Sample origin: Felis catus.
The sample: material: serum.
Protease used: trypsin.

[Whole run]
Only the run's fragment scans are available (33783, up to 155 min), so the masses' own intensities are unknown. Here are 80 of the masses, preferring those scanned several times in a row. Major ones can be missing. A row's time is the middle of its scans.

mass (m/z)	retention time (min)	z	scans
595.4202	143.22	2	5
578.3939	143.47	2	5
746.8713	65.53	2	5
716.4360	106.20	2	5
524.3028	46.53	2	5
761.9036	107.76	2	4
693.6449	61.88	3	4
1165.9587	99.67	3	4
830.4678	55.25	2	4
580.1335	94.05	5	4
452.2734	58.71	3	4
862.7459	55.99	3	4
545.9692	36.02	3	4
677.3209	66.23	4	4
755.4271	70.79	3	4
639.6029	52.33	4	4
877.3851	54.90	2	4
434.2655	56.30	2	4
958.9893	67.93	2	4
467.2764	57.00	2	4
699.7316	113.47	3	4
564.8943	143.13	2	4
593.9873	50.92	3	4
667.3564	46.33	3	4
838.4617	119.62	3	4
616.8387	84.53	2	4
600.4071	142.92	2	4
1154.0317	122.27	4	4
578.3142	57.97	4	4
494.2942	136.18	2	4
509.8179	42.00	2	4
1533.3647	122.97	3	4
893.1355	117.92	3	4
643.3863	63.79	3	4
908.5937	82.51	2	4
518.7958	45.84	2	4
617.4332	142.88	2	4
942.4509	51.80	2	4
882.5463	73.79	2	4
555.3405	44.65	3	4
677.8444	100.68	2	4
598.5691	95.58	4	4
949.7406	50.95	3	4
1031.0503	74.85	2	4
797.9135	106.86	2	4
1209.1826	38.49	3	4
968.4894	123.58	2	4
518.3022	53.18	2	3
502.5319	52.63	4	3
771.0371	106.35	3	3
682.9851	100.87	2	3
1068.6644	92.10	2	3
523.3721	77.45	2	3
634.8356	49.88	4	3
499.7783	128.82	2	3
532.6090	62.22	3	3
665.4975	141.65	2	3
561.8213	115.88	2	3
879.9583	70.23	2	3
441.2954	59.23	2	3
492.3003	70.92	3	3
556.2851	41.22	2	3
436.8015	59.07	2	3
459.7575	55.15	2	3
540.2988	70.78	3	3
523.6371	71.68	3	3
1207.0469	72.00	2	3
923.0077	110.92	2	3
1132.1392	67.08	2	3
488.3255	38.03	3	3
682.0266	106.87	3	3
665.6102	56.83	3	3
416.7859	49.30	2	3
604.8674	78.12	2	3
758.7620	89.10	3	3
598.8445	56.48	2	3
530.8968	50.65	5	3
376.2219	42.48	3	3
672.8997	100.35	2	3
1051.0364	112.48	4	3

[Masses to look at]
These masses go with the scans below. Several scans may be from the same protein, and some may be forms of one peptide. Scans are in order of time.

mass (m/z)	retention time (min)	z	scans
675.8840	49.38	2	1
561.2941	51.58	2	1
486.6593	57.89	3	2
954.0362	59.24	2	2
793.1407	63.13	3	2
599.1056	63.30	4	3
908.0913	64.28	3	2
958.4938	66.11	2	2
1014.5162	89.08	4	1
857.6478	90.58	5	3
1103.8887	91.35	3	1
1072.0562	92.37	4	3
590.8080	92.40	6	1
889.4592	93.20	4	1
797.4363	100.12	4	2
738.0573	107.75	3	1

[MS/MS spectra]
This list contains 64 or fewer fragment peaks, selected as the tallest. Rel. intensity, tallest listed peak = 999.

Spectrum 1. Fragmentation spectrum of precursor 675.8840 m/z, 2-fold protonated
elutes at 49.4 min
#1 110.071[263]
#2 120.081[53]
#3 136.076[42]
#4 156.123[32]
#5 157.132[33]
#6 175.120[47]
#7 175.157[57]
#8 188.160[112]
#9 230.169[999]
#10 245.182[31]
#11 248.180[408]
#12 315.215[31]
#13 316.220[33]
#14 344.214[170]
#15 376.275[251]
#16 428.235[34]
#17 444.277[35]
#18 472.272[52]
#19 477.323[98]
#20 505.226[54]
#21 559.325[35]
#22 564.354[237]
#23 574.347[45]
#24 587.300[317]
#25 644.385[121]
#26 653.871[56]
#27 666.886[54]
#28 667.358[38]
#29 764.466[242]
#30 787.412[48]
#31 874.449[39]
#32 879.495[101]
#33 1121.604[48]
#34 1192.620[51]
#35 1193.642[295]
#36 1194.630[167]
Annotation: y1 at 376.275, y2 at 477.323, y3 at 564.354, y5 at 764.466, y6 at 879.495, b1 at 344.214, b2 at 472.272, b3 at 587.300, b5 at 787.412, b6 at 874.449, a1 at 316.220, a2 at 444.277, prec-H2O^2 at 666.886, intact tag at 230.169
Sequence: [TMT6plex]-NQDSISTK[TMT6plex]
Confidence in the match: 99%
From: Albumin (ALB, P49064)

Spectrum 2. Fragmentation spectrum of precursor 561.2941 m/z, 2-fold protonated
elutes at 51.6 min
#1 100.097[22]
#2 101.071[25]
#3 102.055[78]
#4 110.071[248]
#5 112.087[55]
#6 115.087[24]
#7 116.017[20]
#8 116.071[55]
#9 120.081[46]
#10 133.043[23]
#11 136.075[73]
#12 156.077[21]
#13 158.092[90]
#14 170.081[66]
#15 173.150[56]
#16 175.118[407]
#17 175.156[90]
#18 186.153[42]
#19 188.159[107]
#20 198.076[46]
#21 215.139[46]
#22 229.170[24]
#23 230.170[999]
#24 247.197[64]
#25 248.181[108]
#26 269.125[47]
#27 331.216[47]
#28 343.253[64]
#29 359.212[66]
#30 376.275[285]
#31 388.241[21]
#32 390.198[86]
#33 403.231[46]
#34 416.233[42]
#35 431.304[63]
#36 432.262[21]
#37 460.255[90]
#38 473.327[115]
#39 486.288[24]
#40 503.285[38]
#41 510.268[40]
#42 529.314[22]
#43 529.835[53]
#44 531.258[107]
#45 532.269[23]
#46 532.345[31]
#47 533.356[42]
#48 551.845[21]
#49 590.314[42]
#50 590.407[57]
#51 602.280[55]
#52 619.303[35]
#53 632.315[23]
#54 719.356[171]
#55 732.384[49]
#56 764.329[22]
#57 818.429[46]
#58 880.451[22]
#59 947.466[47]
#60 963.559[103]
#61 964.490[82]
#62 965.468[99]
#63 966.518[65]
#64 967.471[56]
Annotation: y1 at 175.118, y3 at 403.231, y4 at 532.269, y5 at 619.303, y6 at 732.384, b1 at 390.198, b2 at 503.285, b3 at 590.314, b4 at 719.356, b5 at 818.429, b6 at 947.466, y1-NH3 at 158.092, y5-NH3 at 602.280, Imm-E at 102.055, Imm-R-NH3 at 112.087, Imm-C(cam) at 133.043, intact tag at 230.170
Sequence: [TMT6plex]-C[Carbamidomethyl]ISEVER
Confidence in the match: 99%
From: Albumin (ALB, P49064)

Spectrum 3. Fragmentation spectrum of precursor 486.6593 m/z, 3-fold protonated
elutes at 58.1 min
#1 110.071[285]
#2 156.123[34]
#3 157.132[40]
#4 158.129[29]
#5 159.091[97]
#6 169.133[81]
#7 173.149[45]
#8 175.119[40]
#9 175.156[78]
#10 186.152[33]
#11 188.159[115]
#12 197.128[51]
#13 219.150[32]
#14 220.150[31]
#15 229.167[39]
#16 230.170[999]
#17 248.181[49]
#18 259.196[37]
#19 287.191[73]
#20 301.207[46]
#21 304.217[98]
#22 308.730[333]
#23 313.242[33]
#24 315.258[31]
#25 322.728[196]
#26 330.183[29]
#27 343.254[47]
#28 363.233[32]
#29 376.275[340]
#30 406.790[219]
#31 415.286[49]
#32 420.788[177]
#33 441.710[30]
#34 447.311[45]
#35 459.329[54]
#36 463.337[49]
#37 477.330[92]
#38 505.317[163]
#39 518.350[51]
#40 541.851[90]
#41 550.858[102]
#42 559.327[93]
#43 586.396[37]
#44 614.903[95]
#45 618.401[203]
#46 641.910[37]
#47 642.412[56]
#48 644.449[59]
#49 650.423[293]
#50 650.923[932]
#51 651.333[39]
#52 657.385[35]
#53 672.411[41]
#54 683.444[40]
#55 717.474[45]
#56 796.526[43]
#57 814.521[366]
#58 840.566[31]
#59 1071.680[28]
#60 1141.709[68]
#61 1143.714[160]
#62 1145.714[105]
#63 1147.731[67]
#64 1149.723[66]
Annotation: y1 at 376.275, y2 at 505.317, y3 at 618.401, y4 at 717.474, y5 at 814.521, y6^2 at 586.396, b1 at 287.191, b2 at 644.449, b2^2 at 322.728, b4 at 840.566, b4^2 at 420.788, b5^2 at 477.330, b6^2 at 541.851, a1 at 259.196, intact tag at 230.170
Sequence: [TMT6plex]-GK[TMT6plex]PVLEK[TMT6plex]
Confidence in the match: 99%
From: Albumin (ALB, P49064)

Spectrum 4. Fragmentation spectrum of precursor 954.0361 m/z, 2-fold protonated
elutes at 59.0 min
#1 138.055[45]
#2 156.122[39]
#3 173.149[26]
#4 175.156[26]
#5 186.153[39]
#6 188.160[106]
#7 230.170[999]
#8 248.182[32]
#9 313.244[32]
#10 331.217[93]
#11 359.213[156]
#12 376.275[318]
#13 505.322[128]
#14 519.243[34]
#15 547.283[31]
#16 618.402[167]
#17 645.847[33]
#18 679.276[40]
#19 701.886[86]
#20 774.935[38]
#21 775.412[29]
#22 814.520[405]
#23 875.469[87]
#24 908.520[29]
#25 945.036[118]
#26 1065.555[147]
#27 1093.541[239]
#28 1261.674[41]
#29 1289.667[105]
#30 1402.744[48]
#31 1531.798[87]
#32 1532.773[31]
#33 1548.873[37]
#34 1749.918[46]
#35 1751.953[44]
Compared with scan 3, the neutral mass is about 449.10 Da heavier. Recurring here: scan 3's y1, y2, y3 and y5. Moved by the same mass, divided by the ion's charge: that scan's b2 to 1093.541 (b5 here), b2^2 to 547.283 (b5^2 here), b4 to 1289.667 (b7 here), b5^2 to 701.886 (b8^2 here).
Annotation: y1 at 376.275, y2 at 505.322, y3 at 618.402, y5 at 814.520, y9 at 1548.873, y9^2 at 774.935, b1 at 359.213, b2 at 519.243, b3 at 679.276, b5 at 1093.541, b5^2 at 547.283, b7 at 1289.667, b8 at 1402.744, b8^2 at 701.886, b9 at 1531.798, a1 at 331.217, a5 at 1065.555, a7 at 1261.674, prec-H2O^2 at 945.036, intact tag at 230.170
Sequence: [TMT6plex]-EC[Carbamidomethyl]C[Carbamidomethyl]GK[TMT6plex]PVLEK[TMT6plex]
Confidence in the match: 99%
From: Albumin (ALB, P49064)

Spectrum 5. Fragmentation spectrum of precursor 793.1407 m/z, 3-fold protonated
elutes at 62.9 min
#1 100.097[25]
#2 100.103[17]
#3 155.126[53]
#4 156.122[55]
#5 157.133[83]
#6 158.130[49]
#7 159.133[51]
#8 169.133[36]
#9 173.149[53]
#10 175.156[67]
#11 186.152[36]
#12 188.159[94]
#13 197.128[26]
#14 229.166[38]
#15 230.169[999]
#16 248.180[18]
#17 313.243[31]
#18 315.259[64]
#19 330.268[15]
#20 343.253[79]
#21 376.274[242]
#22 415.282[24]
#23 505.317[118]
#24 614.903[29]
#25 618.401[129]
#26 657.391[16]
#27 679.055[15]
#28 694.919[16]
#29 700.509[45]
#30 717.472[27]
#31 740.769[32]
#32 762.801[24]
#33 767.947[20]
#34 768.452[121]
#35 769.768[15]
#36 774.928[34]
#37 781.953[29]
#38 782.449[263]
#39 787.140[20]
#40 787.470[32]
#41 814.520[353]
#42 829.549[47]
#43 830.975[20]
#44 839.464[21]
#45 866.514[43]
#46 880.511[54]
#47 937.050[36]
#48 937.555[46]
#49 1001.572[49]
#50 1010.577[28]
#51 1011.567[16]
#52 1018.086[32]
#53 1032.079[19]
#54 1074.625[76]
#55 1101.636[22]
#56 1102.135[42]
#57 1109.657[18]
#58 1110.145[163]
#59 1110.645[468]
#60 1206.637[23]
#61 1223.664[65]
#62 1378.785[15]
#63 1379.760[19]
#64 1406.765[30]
Relative to scan 4, this peptide measures about 470.34 Da heavier. Recurring here: that scan's y1, y2, y3, y5 and y9^2. Moved by the same mass, divided by the ion's charge: scan 4's b1 to 829.549 (b3 here), b5^2 to 782.449 (b7^2 here), b8^2 to 937.050 (b10^2 here).
Annotation: y1 at 376.274, y2 at 505.317, y3 at 618.401, y4 at 717.472, y5 at 814.520, y7^2 at 614.903, y8^2 at 694.919, y9^2 at 774.928, y11^2 at 1018.086, y11^3 at 679.055, b1 at 343.253, b2 at 700.509, b3 at 829.549, b3^2 at 415.282, b6 at 1206.637, b7^2 at 782.449, b8^2 at 830.975, b9^2 at 880.511, b10^2 at 937.050, b11^2 at 1001.572, a1 at 315.259, prec-H2O^3 at 787.140, prec-NH3^3 at 787.470, intact tag at 230.169, b10^2 isotope at 937.555
Sequence: [TMT6plex]-LK[TMT6plex]EC[Carbamidomethyl]C[Carbamidomethyl]GK[TMT6plex]PVLEK[TMT6plex]
Confidence in the match: 99%
From: Albumin (ALB, P49064)

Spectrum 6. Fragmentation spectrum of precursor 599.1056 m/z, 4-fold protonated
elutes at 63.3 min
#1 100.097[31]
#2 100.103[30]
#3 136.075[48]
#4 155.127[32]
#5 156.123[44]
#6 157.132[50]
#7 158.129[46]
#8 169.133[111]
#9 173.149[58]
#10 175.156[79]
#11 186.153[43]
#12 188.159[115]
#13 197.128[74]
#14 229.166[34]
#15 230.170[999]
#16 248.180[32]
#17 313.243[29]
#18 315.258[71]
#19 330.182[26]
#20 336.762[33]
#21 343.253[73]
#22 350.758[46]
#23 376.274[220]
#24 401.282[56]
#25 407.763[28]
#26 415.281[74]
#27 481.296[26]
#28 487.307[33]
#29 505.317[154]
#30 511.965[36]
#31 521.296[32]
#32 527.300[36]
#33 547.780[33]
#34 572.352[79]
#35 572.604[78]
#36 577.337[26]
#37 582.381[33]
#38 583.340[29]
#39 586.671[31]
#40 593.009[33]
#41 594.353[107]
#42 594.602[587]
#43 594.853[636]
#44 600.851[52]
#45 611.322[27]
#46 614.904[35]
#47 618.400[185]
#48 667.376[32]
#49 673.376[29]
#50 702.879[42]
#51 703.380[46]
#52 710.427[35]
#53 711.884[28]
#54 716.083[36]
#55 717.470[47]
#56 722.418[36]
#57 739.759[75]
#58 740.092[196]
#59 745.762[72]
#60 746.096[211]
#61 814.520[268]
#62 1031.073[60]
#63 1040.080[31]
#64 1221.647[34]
Annotation: no assignments
Sequence: no peptide assigned

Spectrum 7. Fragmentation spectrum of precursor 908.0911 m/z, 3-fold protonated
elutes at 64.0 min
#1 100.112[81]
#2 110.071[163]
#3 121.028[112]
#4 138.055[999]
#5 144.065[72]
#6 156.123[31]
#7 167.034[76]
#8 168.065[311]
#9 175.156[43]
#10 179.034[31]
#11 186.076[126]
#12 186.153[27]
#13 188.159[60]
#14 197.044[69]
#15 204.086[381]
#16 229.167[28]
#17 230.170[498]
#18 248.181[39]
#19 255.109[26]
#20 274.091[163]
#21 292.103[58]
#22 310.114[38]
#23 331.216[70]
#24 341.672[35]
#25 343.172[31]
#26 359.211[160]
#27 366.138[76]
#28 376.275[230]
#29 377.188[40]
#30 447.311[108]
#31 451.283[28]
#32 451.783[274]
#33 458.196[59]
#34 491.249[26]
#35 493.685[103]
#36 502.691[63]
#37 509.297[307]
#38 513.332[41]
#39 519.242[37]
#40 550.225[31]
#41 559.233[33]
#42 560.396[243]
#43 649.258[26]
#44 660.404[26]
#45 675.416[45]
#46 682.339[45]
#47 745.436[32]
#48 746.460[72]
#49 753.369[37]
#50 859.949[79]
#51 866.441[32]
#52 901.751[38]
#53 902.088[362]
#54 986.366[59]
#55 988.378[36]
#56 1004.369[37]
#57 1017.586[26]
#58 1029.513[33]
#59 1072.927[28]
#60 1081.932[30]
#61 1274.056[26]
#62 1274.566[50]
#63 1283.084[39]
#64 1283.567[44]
Annotation: y1 at 376.275, y2 at 447.311, y3 at 560.396, y4 at 675.416, y5 at 746.460, y6^2 at 451.783, y7 at 1017.586, y7^2 at 509.297, y10^2 at 682.339, y13^2 at 859.949, b1 at 359.211, b2 at 519.242, b6 at 1004.369, b6^2 at 502.691, b7^2 at 559.233, b16^2 at 1081.932, b6-H2O at 986.366, b6-H2O^2 at 493.685, b7-H2O^2 at 550.225, b16-H2O^2 at 1072.927, a1 at 331.216, a2 at 491.249, prec-H2O^3 at 902.088, int. DRA at 343.172, int. ADDR at 458.196, Imm-H at 110.071, intact tag at 230.170
Sequence: [TMT6plex]-EC[Carbamidomethyl]C[Carbamidomethyl]H[Oxidation]GDLLEC[Carbamidomethyl]ADDRADLAK[TMT6plex]
Confidence in the match: 70%
From: Albumin (ALB, P49064), if the peptide is right

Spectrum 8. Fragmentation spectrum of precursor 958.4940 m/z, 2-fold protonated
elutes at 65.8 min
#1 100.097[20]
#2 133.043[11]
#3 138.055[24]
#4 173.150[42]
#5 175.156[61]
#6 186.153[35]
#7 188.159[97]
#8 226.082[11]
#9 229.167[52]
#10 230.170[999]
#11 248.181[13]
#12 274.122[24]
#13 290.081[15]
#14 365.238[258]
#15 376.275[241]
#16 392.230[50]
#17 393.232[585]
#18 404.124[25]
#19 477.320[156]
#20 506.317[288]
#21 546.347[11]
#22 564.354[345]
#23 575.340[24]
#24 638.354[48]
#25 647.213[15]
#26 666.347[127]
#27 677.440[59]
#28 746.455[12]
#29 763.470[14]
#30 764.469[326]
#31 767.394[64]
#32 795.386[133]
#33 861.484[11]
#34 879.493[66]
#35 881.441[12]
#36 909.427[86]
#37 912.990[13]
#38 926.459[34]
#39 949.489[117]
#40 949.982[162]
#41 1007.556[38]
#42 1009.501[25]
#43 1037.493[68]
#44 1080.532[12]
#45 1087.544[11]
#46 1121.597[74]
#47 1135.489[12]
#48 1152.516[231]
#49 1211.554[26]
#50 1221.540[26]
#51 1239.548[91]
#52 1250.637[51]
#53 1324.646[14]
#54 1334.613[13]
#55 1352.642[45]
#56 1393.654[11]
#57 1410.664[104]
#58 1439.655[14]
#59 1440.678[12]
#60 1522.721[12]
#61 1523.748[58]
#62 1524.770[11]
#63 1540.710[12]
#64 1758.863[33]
Relative to scan 1, the neutral mass is about 565.22 Da heavier. Recurring here: scan 1's y1, y2, y3, y5 and y6. Shifted by that mass: that scan's b1 to 909.427 (b5 here), b2 to 1037.493 (b6 here), b3 to 1152.516 (b7 here), b5 to 1352.642 (b9 here), b6 to 1439.655 (b10 here).
Annotation: y1 at 376.275, y2 at 477.320, y3 at 564.354, y4 at 677.440, y5 at 764.469, y6 at 879.493, y7 at 1007.556, y8 at 1121.597, y9 at 1250.637, y10 at 1410.664, y11 at 1523.748, b1 at 393.232, b2 at 506.317, b3 at 666.347, b4 at 795.386, b5 at 909.427, b6 at 1037.493, b7 at 1152.516, b8 at 1239.548, b9 at 1352.642, b10 at 1439.655, b11 at 1540.710, y3-H2O at 546.347, y5-H2O at 746.455, y6-H2O at 861.484, y10-NH3 at 1393.654, b7-NH3 at 1135.489, b8-H2O at 1221.540, b9-H2O at 1334.613, a1 at 365.238, a3 at 638.354, a4 at 767.394, a5 at 881.441, a6 at 1009.501, a8 at 1211.554, prec-H2O^2 at 949.489, prec-NH3^2 at 949.982, int. IC[Carbamidomethyl] at 274.122, int. C[Carbamidomethyl]E at 290.081, int. C[Carbamidomethyl]EN at 404.124, Imm-C(cam) at 133.043, intact tag at 230.170
Sequence: [TMT6plex]-YIC[Carbamidomethyl]ENQDSISTK[TMT6plex]
Confidence in the match: 99%
From: Albumin (ALB, P49064)

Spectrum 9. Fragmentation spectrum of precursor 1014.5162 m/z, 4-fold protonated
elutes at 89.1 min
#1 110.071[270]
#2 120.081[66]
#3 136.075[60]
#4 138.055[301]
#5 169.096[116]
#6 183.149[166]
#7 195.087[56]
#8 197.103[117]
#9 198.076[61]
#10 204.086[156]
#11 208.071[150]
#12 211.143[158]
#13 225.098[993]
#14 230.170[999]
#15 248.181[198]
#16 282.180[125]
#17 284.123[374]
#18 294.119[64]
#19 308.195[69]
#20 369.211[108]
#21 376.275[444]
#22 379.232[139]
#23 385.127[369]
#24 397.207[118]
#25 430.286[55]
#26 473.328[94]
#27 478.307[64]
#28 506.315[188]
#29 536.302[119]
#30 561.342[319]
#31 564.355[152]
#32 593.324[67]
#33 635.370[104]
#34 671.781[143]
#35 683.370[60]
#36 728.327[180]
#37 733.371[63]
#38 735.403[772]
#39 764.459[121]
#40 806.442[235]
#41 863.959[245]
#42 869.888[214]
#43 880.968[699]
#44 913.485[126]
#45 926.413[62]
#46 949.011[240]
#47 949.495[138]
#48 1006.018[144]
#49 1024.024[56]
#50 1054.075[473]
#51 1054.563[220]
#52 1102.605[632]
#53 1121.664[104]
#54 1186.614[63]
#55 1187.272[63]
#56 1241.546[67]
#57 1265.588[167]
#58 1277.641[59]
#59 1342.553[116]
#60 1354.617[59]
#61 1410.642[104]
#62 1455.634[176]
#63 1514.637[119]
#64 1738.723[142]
Annotation: y1 at 376.275, y2 at 536.302, y3 at 635.370, y5 at 1121.664, y5^2 at 561.342, y7^2 at 683.370, y9^2 at 806.442, y10^2 at 863.959, y11^2 at 913.485, y12^2 at 949.011, y14^2 at 1054.075, y15^2 at 1102.605, y15^3 at 735.403, y27^3 at 1186.614, y29^3 at 1277.641, b2 at 225.098, b3 at 385.127, b11 at 1342.553, b11^2 at 671.781, b12 at 1455.634, b12^2 at 728.327, b15^2 at 869.888, b16^2 at 926.413, b5-H2O^2 at 284.123, a2 at 197.103, int. PA at 169.096, int. LP-CO at 183.149, int. LP at 211.143, int. LPA at 282.180, int. LPP at 308.195, int. PPLA at 379.232, int. LPAD at 397.207, int. PPLAVD at 593.324, Imm-H at 110.071, Imm-F at 120.081, intact tag at 230.170
Sequence: SHC[Carbamidomethyl]ISEVERDELPADLPPLAVDFVEDK[TMT6plex]EVC[Carbamidomethyl]K[TMT6plex]
Confidence in the match: 99%
From: Albumin (ALB, P49064)

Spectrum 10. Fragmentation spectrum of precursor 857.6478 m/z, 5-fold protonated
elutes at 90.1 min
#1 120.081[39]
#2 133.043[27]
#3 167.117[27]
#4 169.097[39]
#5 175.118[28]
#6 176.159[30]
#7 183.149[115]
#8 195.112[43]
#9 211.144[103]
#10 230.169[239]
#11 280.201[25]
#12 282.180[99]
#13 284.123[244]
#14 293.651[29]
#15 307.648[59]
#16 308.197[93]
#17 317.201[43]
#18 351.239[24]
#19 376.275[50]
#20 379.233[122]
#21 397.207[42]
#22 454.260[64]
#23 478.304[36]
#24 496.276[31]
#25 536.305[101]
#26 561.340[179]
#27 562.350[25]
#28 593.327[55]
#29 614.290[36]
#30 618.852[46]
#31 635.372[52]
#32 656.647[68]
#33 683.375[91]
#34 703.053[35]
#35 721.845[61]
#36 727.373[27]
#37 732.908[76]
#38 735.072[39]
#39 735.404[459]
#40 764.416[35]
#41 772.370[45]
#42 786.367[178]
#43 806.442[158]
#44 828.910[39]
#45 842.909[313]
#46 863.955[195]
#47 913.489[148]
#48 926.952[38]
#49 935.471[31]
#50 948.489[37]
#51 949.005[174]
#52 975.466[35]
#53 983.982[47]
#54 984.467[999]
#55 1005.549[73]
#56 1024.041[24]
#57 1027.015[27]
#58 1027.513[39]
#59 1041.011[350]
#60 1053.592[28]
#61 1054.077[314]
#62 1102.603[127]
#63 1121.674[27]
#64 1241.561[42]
Compared with scan 9, the neutral mass is about 229.17 Da heavier. Recurring here: scan 9's y7^2, y9^2, y10^2, y11^2, y12^2, y14^2, y15^2 and y15^3. Shifted by that mass, divided by the ion's charge: scan 9's b2 to 454.260, b3 to 614.290, b11^2 to 786.367, b12^2 to 842.909, b15^2 to 984.467.
Annotation: y1 at 376.275, y2 at 536.305, y3 at 635.372, y4 at 764.416, y5 at 1121.674, y5^2 at 561.340, y6^2 at 618.852, y7^2 at 683.375, y8^2 at 732.908, y9^2 at 806.442, y10^2 at 863.955, y11^2 at 913.489, y12^2 at 949.005, y13^2 at 1005.549, y14^2 at 1054.077, y14^3 at 703.053, y15^2 at 1102.603, y15^3 at 735.404, b1 at 317.201, b2 at 454.260, b3 at 614.290, b3^2 at 307.648, b4 at 727.373, b10^2 at 721.845, b11^2 at 786.367, b12^2 at 842.909, b14^2 at 926.952, b15^2 at 984.467, b15^3 at 656.647, b16^2 at 1041.011, b15-H2O^2 at 975.466, int. PP-CO at 167.117, int. PA at 169.097, int. LP-CO at 183.149, int. PP at 195.112, int. LP at 211.144, int. LPA at 282.180, int. PAD at 284.123, int. LPP at 308.197, int. PPLA at 379.233, int. LPAD at 397.207, int. PPLAV at 478.304, int. PLAVD at 496.276, int. PPLAVD at 593.327, Imm-F at 120.081, Imm-C(cam) at 133.043, intact tag at 230.169
Sequence: [TMT6plex]-SHC[Carbamidomethyl]ISEVERDELPADLPPLAVDFVEDK[TMT6plex]EVC[Carbamidomethyl]K[TMT6plex]
Confidence in the match: 99%
From: Albumin (ALB, P49064)

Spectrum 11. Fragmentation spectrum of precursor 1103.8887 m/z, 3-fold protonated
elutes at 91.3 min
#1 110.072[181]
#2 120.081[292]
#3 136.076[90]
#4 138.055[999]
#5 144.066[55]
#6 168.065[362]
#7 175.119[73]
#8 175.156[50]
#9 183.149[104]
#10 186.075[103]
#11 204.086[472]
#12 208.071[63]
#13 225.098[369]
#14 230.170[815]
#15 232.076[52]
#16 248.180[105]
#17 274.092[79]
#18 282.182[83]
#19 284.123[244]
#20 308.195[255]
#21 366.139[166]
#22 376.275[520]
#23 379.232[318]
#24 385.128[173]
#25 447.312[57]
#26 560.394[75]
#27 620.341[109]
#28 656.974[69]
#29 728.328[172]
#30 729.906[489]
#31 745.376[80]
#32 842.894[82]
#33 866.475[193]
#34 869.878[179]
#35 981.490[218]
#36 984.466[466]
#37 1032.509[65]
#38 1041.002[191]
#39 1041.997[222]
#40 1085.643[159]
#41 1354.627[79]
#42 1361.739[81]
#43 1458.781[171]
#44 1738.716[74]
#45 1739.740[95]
Relative to scan 9, the neutral mass is about 745.39 Da lighter. Recurring here: that scan's b2, b3, b12^2, b15^2 and y1. Shifted by that mass, divided by the ion's charge: that scan's y15^2 to 729.906 (y11^2 here).
Annotation: y1 at 376.275, y3 at 620.341, y5 at 866.475, y6 at 981.490, y10 at 1361.739, y11 at 1458.781, y11^2 at 729.906, b2 at 225.098, b3 at 385.128, b12^2 at 728.328, b15^2 at 869.878, b5-H2O^2 at 284.123, int. LPA at 282.182, int. LPP at 308.195, int. PPLA at 379.232, Imm-H at 110.072, Imm-F at 120.081, intact tag at 230.170
Sequence: SHC[Carbamidomethyl]ISEVERDELPADLPPLAVDFVEDK[TMT6plex]
Confidence in the match: 90%
From: Albumin (ALB, P49064)

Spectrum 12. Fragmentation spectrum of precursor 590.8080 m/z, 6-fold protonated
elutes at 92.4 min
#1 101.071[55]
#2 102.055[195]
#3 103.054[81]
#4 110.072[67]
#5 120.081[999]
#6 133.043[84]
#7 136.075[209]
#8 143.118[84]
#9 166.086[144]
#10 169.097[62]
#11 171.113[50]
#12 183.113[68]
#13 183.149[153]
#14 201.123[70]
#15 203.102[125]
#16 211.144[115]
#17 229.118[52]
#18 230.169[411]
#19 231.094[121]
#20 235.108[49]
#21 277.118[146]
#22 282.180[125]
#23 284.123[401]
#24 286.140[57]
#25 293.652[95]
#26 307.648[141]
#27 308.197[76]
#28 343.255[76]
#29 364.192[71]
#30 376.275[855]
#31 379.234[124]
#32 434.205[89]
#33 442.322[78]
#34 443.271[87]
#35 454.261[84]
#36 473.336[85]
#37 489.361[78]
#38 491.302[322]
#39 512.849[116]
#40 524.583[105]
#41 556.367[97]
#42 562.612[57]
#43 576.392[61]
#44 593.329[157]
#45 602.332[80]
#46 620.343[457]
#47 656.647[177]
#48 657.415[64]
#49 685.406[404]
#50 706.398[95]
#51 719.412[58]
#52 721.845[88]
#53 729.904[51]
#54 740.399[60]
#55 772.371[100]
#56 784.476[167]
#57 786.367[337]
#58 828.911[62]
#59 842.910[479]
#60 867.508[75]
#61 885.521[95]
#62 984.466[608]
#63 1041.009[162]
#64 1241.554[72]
Annotation: y1 at 376.275, y2 at 491.302, y3 at 620.343, y4 at 719.412, y11^2 at 729.904, b2 at 454.261, b3^2 at 307.648, b4^2 at 364.192, b10^2 at 721.845, b11^2 at 786.367, b11^3 at 524.583, b12^2 at 842.910, b15^2 at 984.466, b15^3 at 656.647, b16^2 at 1041.009, y3-H2O at 602.332, int. AV-CO at 143.118, int. PA at 169.097, int. AV at 171.113, int. IS-H2O at 183.113, int. LP-CO at 183.149, int. IS at 201.123, int. LP at 211.144, int. EV at 229.118, int. LPA at 282.180, int. PAD at 284.123, int. AVD at 286.140, int. LPP at 308.197, int. PPLA at 379.234, int. PPLAVD at 593.329, Imm-E at 102.055, Imm-H at 110.072, Imm-F at 120.081, Imm-C(cam) at 133.043, intact tag at 230.169
Sequence: [TMT6plex]-SHC[Carbamidomethyl]ISEVERDELPADLPPLAVDFVEDK[TMT6plex] selected as M+1
Confidence in the match: 90%
From: Albumin (ALB, P49064)

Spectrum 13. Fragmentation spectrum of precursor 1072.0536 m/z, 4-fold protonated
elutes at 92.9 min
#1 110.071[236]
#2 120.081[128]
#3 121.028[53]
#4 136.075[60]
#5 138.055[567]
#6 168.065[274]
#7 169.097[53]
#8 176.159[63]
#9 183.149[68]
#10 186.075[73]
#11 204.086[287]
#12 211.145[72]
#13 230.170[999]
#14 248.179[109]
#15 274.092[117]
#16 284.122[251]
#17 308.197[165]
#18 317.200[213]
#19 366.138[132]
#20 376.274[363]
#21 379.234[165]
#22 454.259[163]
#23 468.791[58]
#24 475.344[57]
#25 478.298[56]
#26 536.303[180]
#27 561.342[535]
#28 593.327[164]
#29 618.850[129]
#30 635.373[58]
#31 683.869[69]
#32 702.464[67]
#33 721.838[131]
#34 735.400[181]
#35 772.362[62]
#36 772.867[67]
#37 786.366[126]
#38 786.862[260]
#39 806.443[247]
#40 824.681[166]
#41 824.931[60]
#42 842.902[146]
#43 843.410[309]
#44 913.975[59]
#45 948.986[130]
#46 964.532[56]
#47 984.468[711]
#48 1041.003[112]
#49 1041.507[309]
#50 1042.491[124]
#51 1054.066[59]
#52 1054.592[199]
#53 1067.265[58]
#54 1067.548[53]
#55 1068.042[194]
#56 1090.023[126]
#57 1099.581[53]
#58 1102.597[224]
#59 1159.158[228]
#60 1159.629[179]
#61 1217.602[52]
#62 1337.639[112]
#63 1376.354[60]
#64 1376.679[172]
Annotation: y1 at 376.274, y2 at 536.303, y3 at 635.373, y5^2 at 561.342, y6^2 at 618.850, y9^2 at 806.443, y14^2 at 1054.066, y15^2 at 1102.597, y15^3 at 735.400, y16^2 at 1159.158, b1 at 317.200, b2 at 454.259, b10^2 at 721.838, b11^2 at 786.366, b12^2 at 842.902, b15^2 at 984.468, b16^2 at 1041.003, prec-NH3^4 at 1067.548, int. PAD at 284.122, int. LPP at 308.197, int. PPLA at 379.234, int. PPLAV at 478.298, int. PPLAVD at 593.327, Imm-H at 110.071, Imm-F at 120.081, intact tag at 230.170, b11^2 isotope at 786.862, b12^2 isotope at 843.410, b16^2 isotope at 1041.507
Sequence: [TMT6plex]-SHC[Carbamidomethyl]ISEVERDELPADLPPLAVDFVEDK[TMT6plex]EVC[Carbamidomethyl]K[TMT6plex] selected as M+1
Confidence in the match: 30%
From: Albumin (ALB, P49064), if the peptide is right

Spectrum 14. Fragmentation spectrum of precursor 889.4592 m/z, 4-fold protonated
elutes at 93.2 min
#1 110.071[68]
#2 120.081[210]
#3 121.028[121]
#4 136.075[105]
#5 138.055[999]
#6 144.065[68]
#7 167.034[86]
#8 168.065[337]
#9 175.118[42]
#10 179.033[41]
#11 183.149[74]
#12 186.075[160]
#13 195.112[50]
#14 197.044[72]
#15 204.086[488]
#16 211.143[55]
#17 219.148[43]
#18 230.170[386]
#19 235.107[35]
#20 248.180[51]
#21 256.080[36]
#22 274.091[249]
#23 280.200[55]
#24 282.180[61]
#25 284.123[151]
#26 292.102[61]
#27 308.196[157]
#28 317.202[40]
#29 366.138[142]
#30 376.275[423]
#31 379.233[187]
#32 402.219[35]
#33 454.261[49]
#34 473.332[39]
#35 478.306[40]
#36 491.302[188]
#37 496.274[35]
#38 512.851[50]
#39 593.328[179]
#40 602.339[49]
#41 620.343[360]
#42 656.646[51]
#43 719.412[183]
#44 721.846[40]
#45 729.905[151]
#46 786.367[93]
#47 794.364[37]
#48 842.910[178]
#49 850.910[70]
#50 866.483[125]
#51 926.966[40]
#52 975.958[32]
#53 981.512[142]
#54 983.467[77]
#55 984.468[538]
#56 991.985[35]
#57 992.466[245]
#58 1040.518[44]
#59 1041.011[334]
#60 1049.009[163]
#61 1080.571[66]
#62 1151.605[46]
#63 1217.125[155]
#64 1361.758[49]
Annotation: no assignments
Sequence: no confident match

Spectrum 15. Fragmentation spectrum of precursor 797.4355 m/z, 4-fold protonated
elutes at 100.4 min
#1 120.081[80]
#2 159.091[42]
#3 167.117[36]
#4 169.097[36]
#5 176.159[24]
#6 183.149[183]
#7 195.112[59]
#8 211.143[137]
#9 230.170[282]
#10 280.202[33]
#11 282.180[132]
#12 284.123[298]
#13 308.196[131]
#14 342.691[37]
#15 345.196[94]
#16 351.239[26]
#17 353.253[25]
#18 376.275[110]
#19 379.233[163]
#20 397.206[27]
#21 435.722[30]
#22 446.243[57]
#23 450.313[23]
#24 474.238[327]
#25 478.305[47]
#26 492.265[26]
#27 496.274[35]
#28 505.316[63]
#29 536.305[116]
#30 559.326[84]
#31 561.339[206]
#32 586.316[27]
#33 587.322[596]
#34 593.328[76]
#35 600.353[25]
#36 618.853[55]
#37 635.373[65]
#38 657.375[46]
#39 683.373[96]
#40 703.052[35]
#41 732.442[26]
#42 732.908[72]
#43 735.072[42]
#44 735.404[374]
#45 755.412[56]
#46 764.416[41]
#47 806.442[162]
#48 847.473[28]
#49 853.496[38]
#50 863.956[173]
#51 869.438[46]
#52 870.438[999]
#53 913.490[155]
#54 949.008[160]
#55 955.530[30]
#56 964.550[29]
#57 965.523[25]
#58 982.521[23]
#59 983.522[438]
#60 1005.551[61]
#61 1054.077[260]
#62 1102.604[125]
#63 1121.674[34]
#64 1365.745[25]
Against scan 9, the neutral mass is about 868.32 Da lighter. The peaks in common include that scan's y7^2, y9^2, y10^2, y11^2, y12^2, y14^2, y15^2 and y15^3. Moved by the same mass: scan 9's b11 to 474.238 (b2 here), b12 to 587.322 (b3 here).
Annotation: y1 at 376.275, y2 at 536.305, y3 at 635.373, y4 at 764.416, y5 at 1121.674, y5^2 at 561.339, y6^2 at 618.853, y7 at 1365.745, y7^2 at 683.373, y8^2 at 732.908, y9^2 at 806.442, y10^2 at 863.956, y11^2 at 913.490, y12^2 at 949.008, y13^2 at 1005.551, y14^2 at 1054.077, y14^3 at 703.052, y15^2 at 1102.604, y15^3 at 735.404, b1 at 345.196, b2 at 474.238, b3 at 587.322, b5 at 755.412, b6 at 870.438, b7 at 983.522, a2 at 446.243, a3 at 559.326, a7 at 955.530, int. PP-CO at 167.117, int. PA at 169.097, int. LP-CO at 183.149, int. PP at 195.112, int. LP at 211.143, int. LPA at 282.180, int. PAD at 284.123, int. LPP at 308.196, int. PPLA at 379.233, int. LPAD at 397.206, int. PLAVD at 496.274, int. PPLAVD at 593.328, Imm-F at 120.081, intact tag at 230.170
Sequence: [TMT6plex]-DELPADLPPLAVDFVEDK[TMT6plex]EVC[Carbamidomethyl]K[TMT6plex]
Confidence in the match: 99%
From: Albumin (ALB, P49064)

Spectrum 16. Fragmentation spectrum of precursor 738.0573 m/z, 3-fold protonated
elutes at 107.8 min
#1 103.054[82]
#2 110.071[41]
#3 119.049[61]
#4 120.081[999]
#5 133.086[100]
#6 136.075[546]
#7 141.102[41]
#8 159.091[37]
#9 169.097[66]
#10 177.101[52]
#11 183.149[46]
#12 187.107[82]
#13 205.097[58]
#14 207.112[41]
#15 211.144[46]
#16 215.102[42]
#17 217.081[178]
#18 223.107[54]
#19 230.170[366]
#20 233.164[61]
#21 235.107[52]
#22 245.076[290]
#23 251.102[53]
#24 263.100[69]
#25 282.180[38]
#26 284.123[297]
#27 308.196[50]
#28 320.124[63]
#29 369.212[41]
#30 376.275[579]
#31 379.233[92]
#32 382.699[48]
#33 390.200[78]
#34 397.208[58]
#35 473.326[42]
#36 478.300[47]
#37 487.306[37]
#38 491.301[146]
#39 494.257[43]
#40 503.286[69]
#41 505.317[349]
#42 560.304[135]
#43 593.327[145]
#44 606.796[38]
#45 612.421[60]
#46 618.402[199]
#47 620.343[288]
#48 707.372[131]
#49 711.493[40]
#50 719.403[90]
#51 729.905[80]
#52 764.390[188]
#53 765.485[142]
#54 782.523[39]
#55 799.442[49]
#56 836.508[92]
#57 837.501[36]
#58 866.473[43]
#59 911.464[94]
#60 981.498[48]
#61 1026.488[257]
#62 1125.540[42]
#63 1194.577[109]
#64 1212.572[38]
Relative to scan 11, the neutral mass is about 1097.49 Da lighter. Recurring here: that scan's y1, y3, y5, y6 and y11^2.
Annotation: y1 at 376.275, y2 at 491.301, y3 at 620.343, y5 at 866.473, y6 at 981.498, y11^2 at 729.905, b2 at 245.076, a2 at 217.081, int. LPA at 282.180, int. PAD at 284.123, int. LPP at 308.196, int. PPLA at 379.233, int. LPAD at 397.208, int. PPLAV at 478.300, int. PADLP at 494.257, int. PPLAVD at 593.327, Imm-F at 120.081, intact tag at 230.170
Sequence: DELPADLPPLAVDFVEDK[TMT6plex]
Confidence in the match: 90%
From: Albumin (ALB, P49064)

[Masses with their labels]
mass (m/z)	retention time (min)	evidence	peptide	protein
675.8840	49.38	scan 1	[TMT6plex]-NQDSISTK[TMT6plex]	ALB
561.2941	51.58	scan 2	[TMT6plex]-C[Carbamidomethyl]ISEVER	ALB
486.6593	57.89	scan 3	[TMT6plex]-GK[TMT6plex]PVLEK[TMT6plex]	ALB
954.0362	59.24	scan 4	[TMT6plex]-EC[Carbamidomethyl]C[Carbamidomethyl]GK[TMT6plex]PVLEK[TMT6plex]	ALB
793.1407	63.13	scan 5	[TMT6plex]-LK[TMT6plex]EC[Carbamidomethyl]C[Carbamidomethyl]GK[TMT6plex]PVLEK[TMT6plex]	ALB
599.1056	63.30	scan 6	unassigned	-
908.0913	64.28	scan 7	[TMT6plex]-EC[Carbamidomethyl]C[Carbamidomethyl]H[Oxidation]GDLLEC[Carbamidomethyl]ADDRADLAK[TMT6plex] (uncertain)	ALB, if the peptide is right
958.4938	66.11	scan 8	[TMT6plex]-YIC[Carbamidomethyl]ENQDSISTK[TMT6plex]	ALB
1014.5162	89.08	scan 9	SHC[Carbamidomethyl]ISEVERDELPADLPPLAVDFVEDK[TMT6plex]EVC[Carbamidomethyl]K[TMT6plex]	ALB
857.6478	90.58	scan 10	[TMT6plex]-SHC[Carbamidomethyl]ISEVERDELPADLPPLAVDFVEDK[TMT6plex]EVC[Carbamidomethyl]K[TMT6plex]	ALB
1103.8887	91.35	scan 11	SHC[Carbamidomethyl]ISEVERDELPADLPPLAVDFVEDK[TMT6plex]	ALB
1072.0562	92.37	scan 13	[TMT6plex]-SHC[Carbamidomethyl]ISEVERDELPADLPPLAVDFVEDK[TMT6plex]EVC[Carbamidomethyl]K[TMT6plex] selected as M+1 (only a guess)	ALB, if the peptide is right
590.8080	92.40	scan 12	[TMT6plex]-SHC[Carbamidomethyl]ISEVERDELPADLPPLAVDFVEDK[TMT6plex] selected as M+1	ALB
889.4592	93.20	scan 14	unassigned	-
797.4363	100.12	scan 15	[TMT6plex]-DELPADLPPLAVDFVEDK[TMT6plex]EVC[Carbamidomethyl]K[TMT6plex]	ALB
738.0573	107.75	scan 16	DELPADLPPLAVDFVEDK[TMT6plex]	ALB

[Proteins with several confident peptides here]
- Scans 1, 2, 3, 4, 5, 8, 9, 10, 11, 12, 15 and 16: 10 peptides of Albumin (ALB, P49064). These scans cover residues 287-341 of its 608 residues. Scans 7 and 13 may belong here too.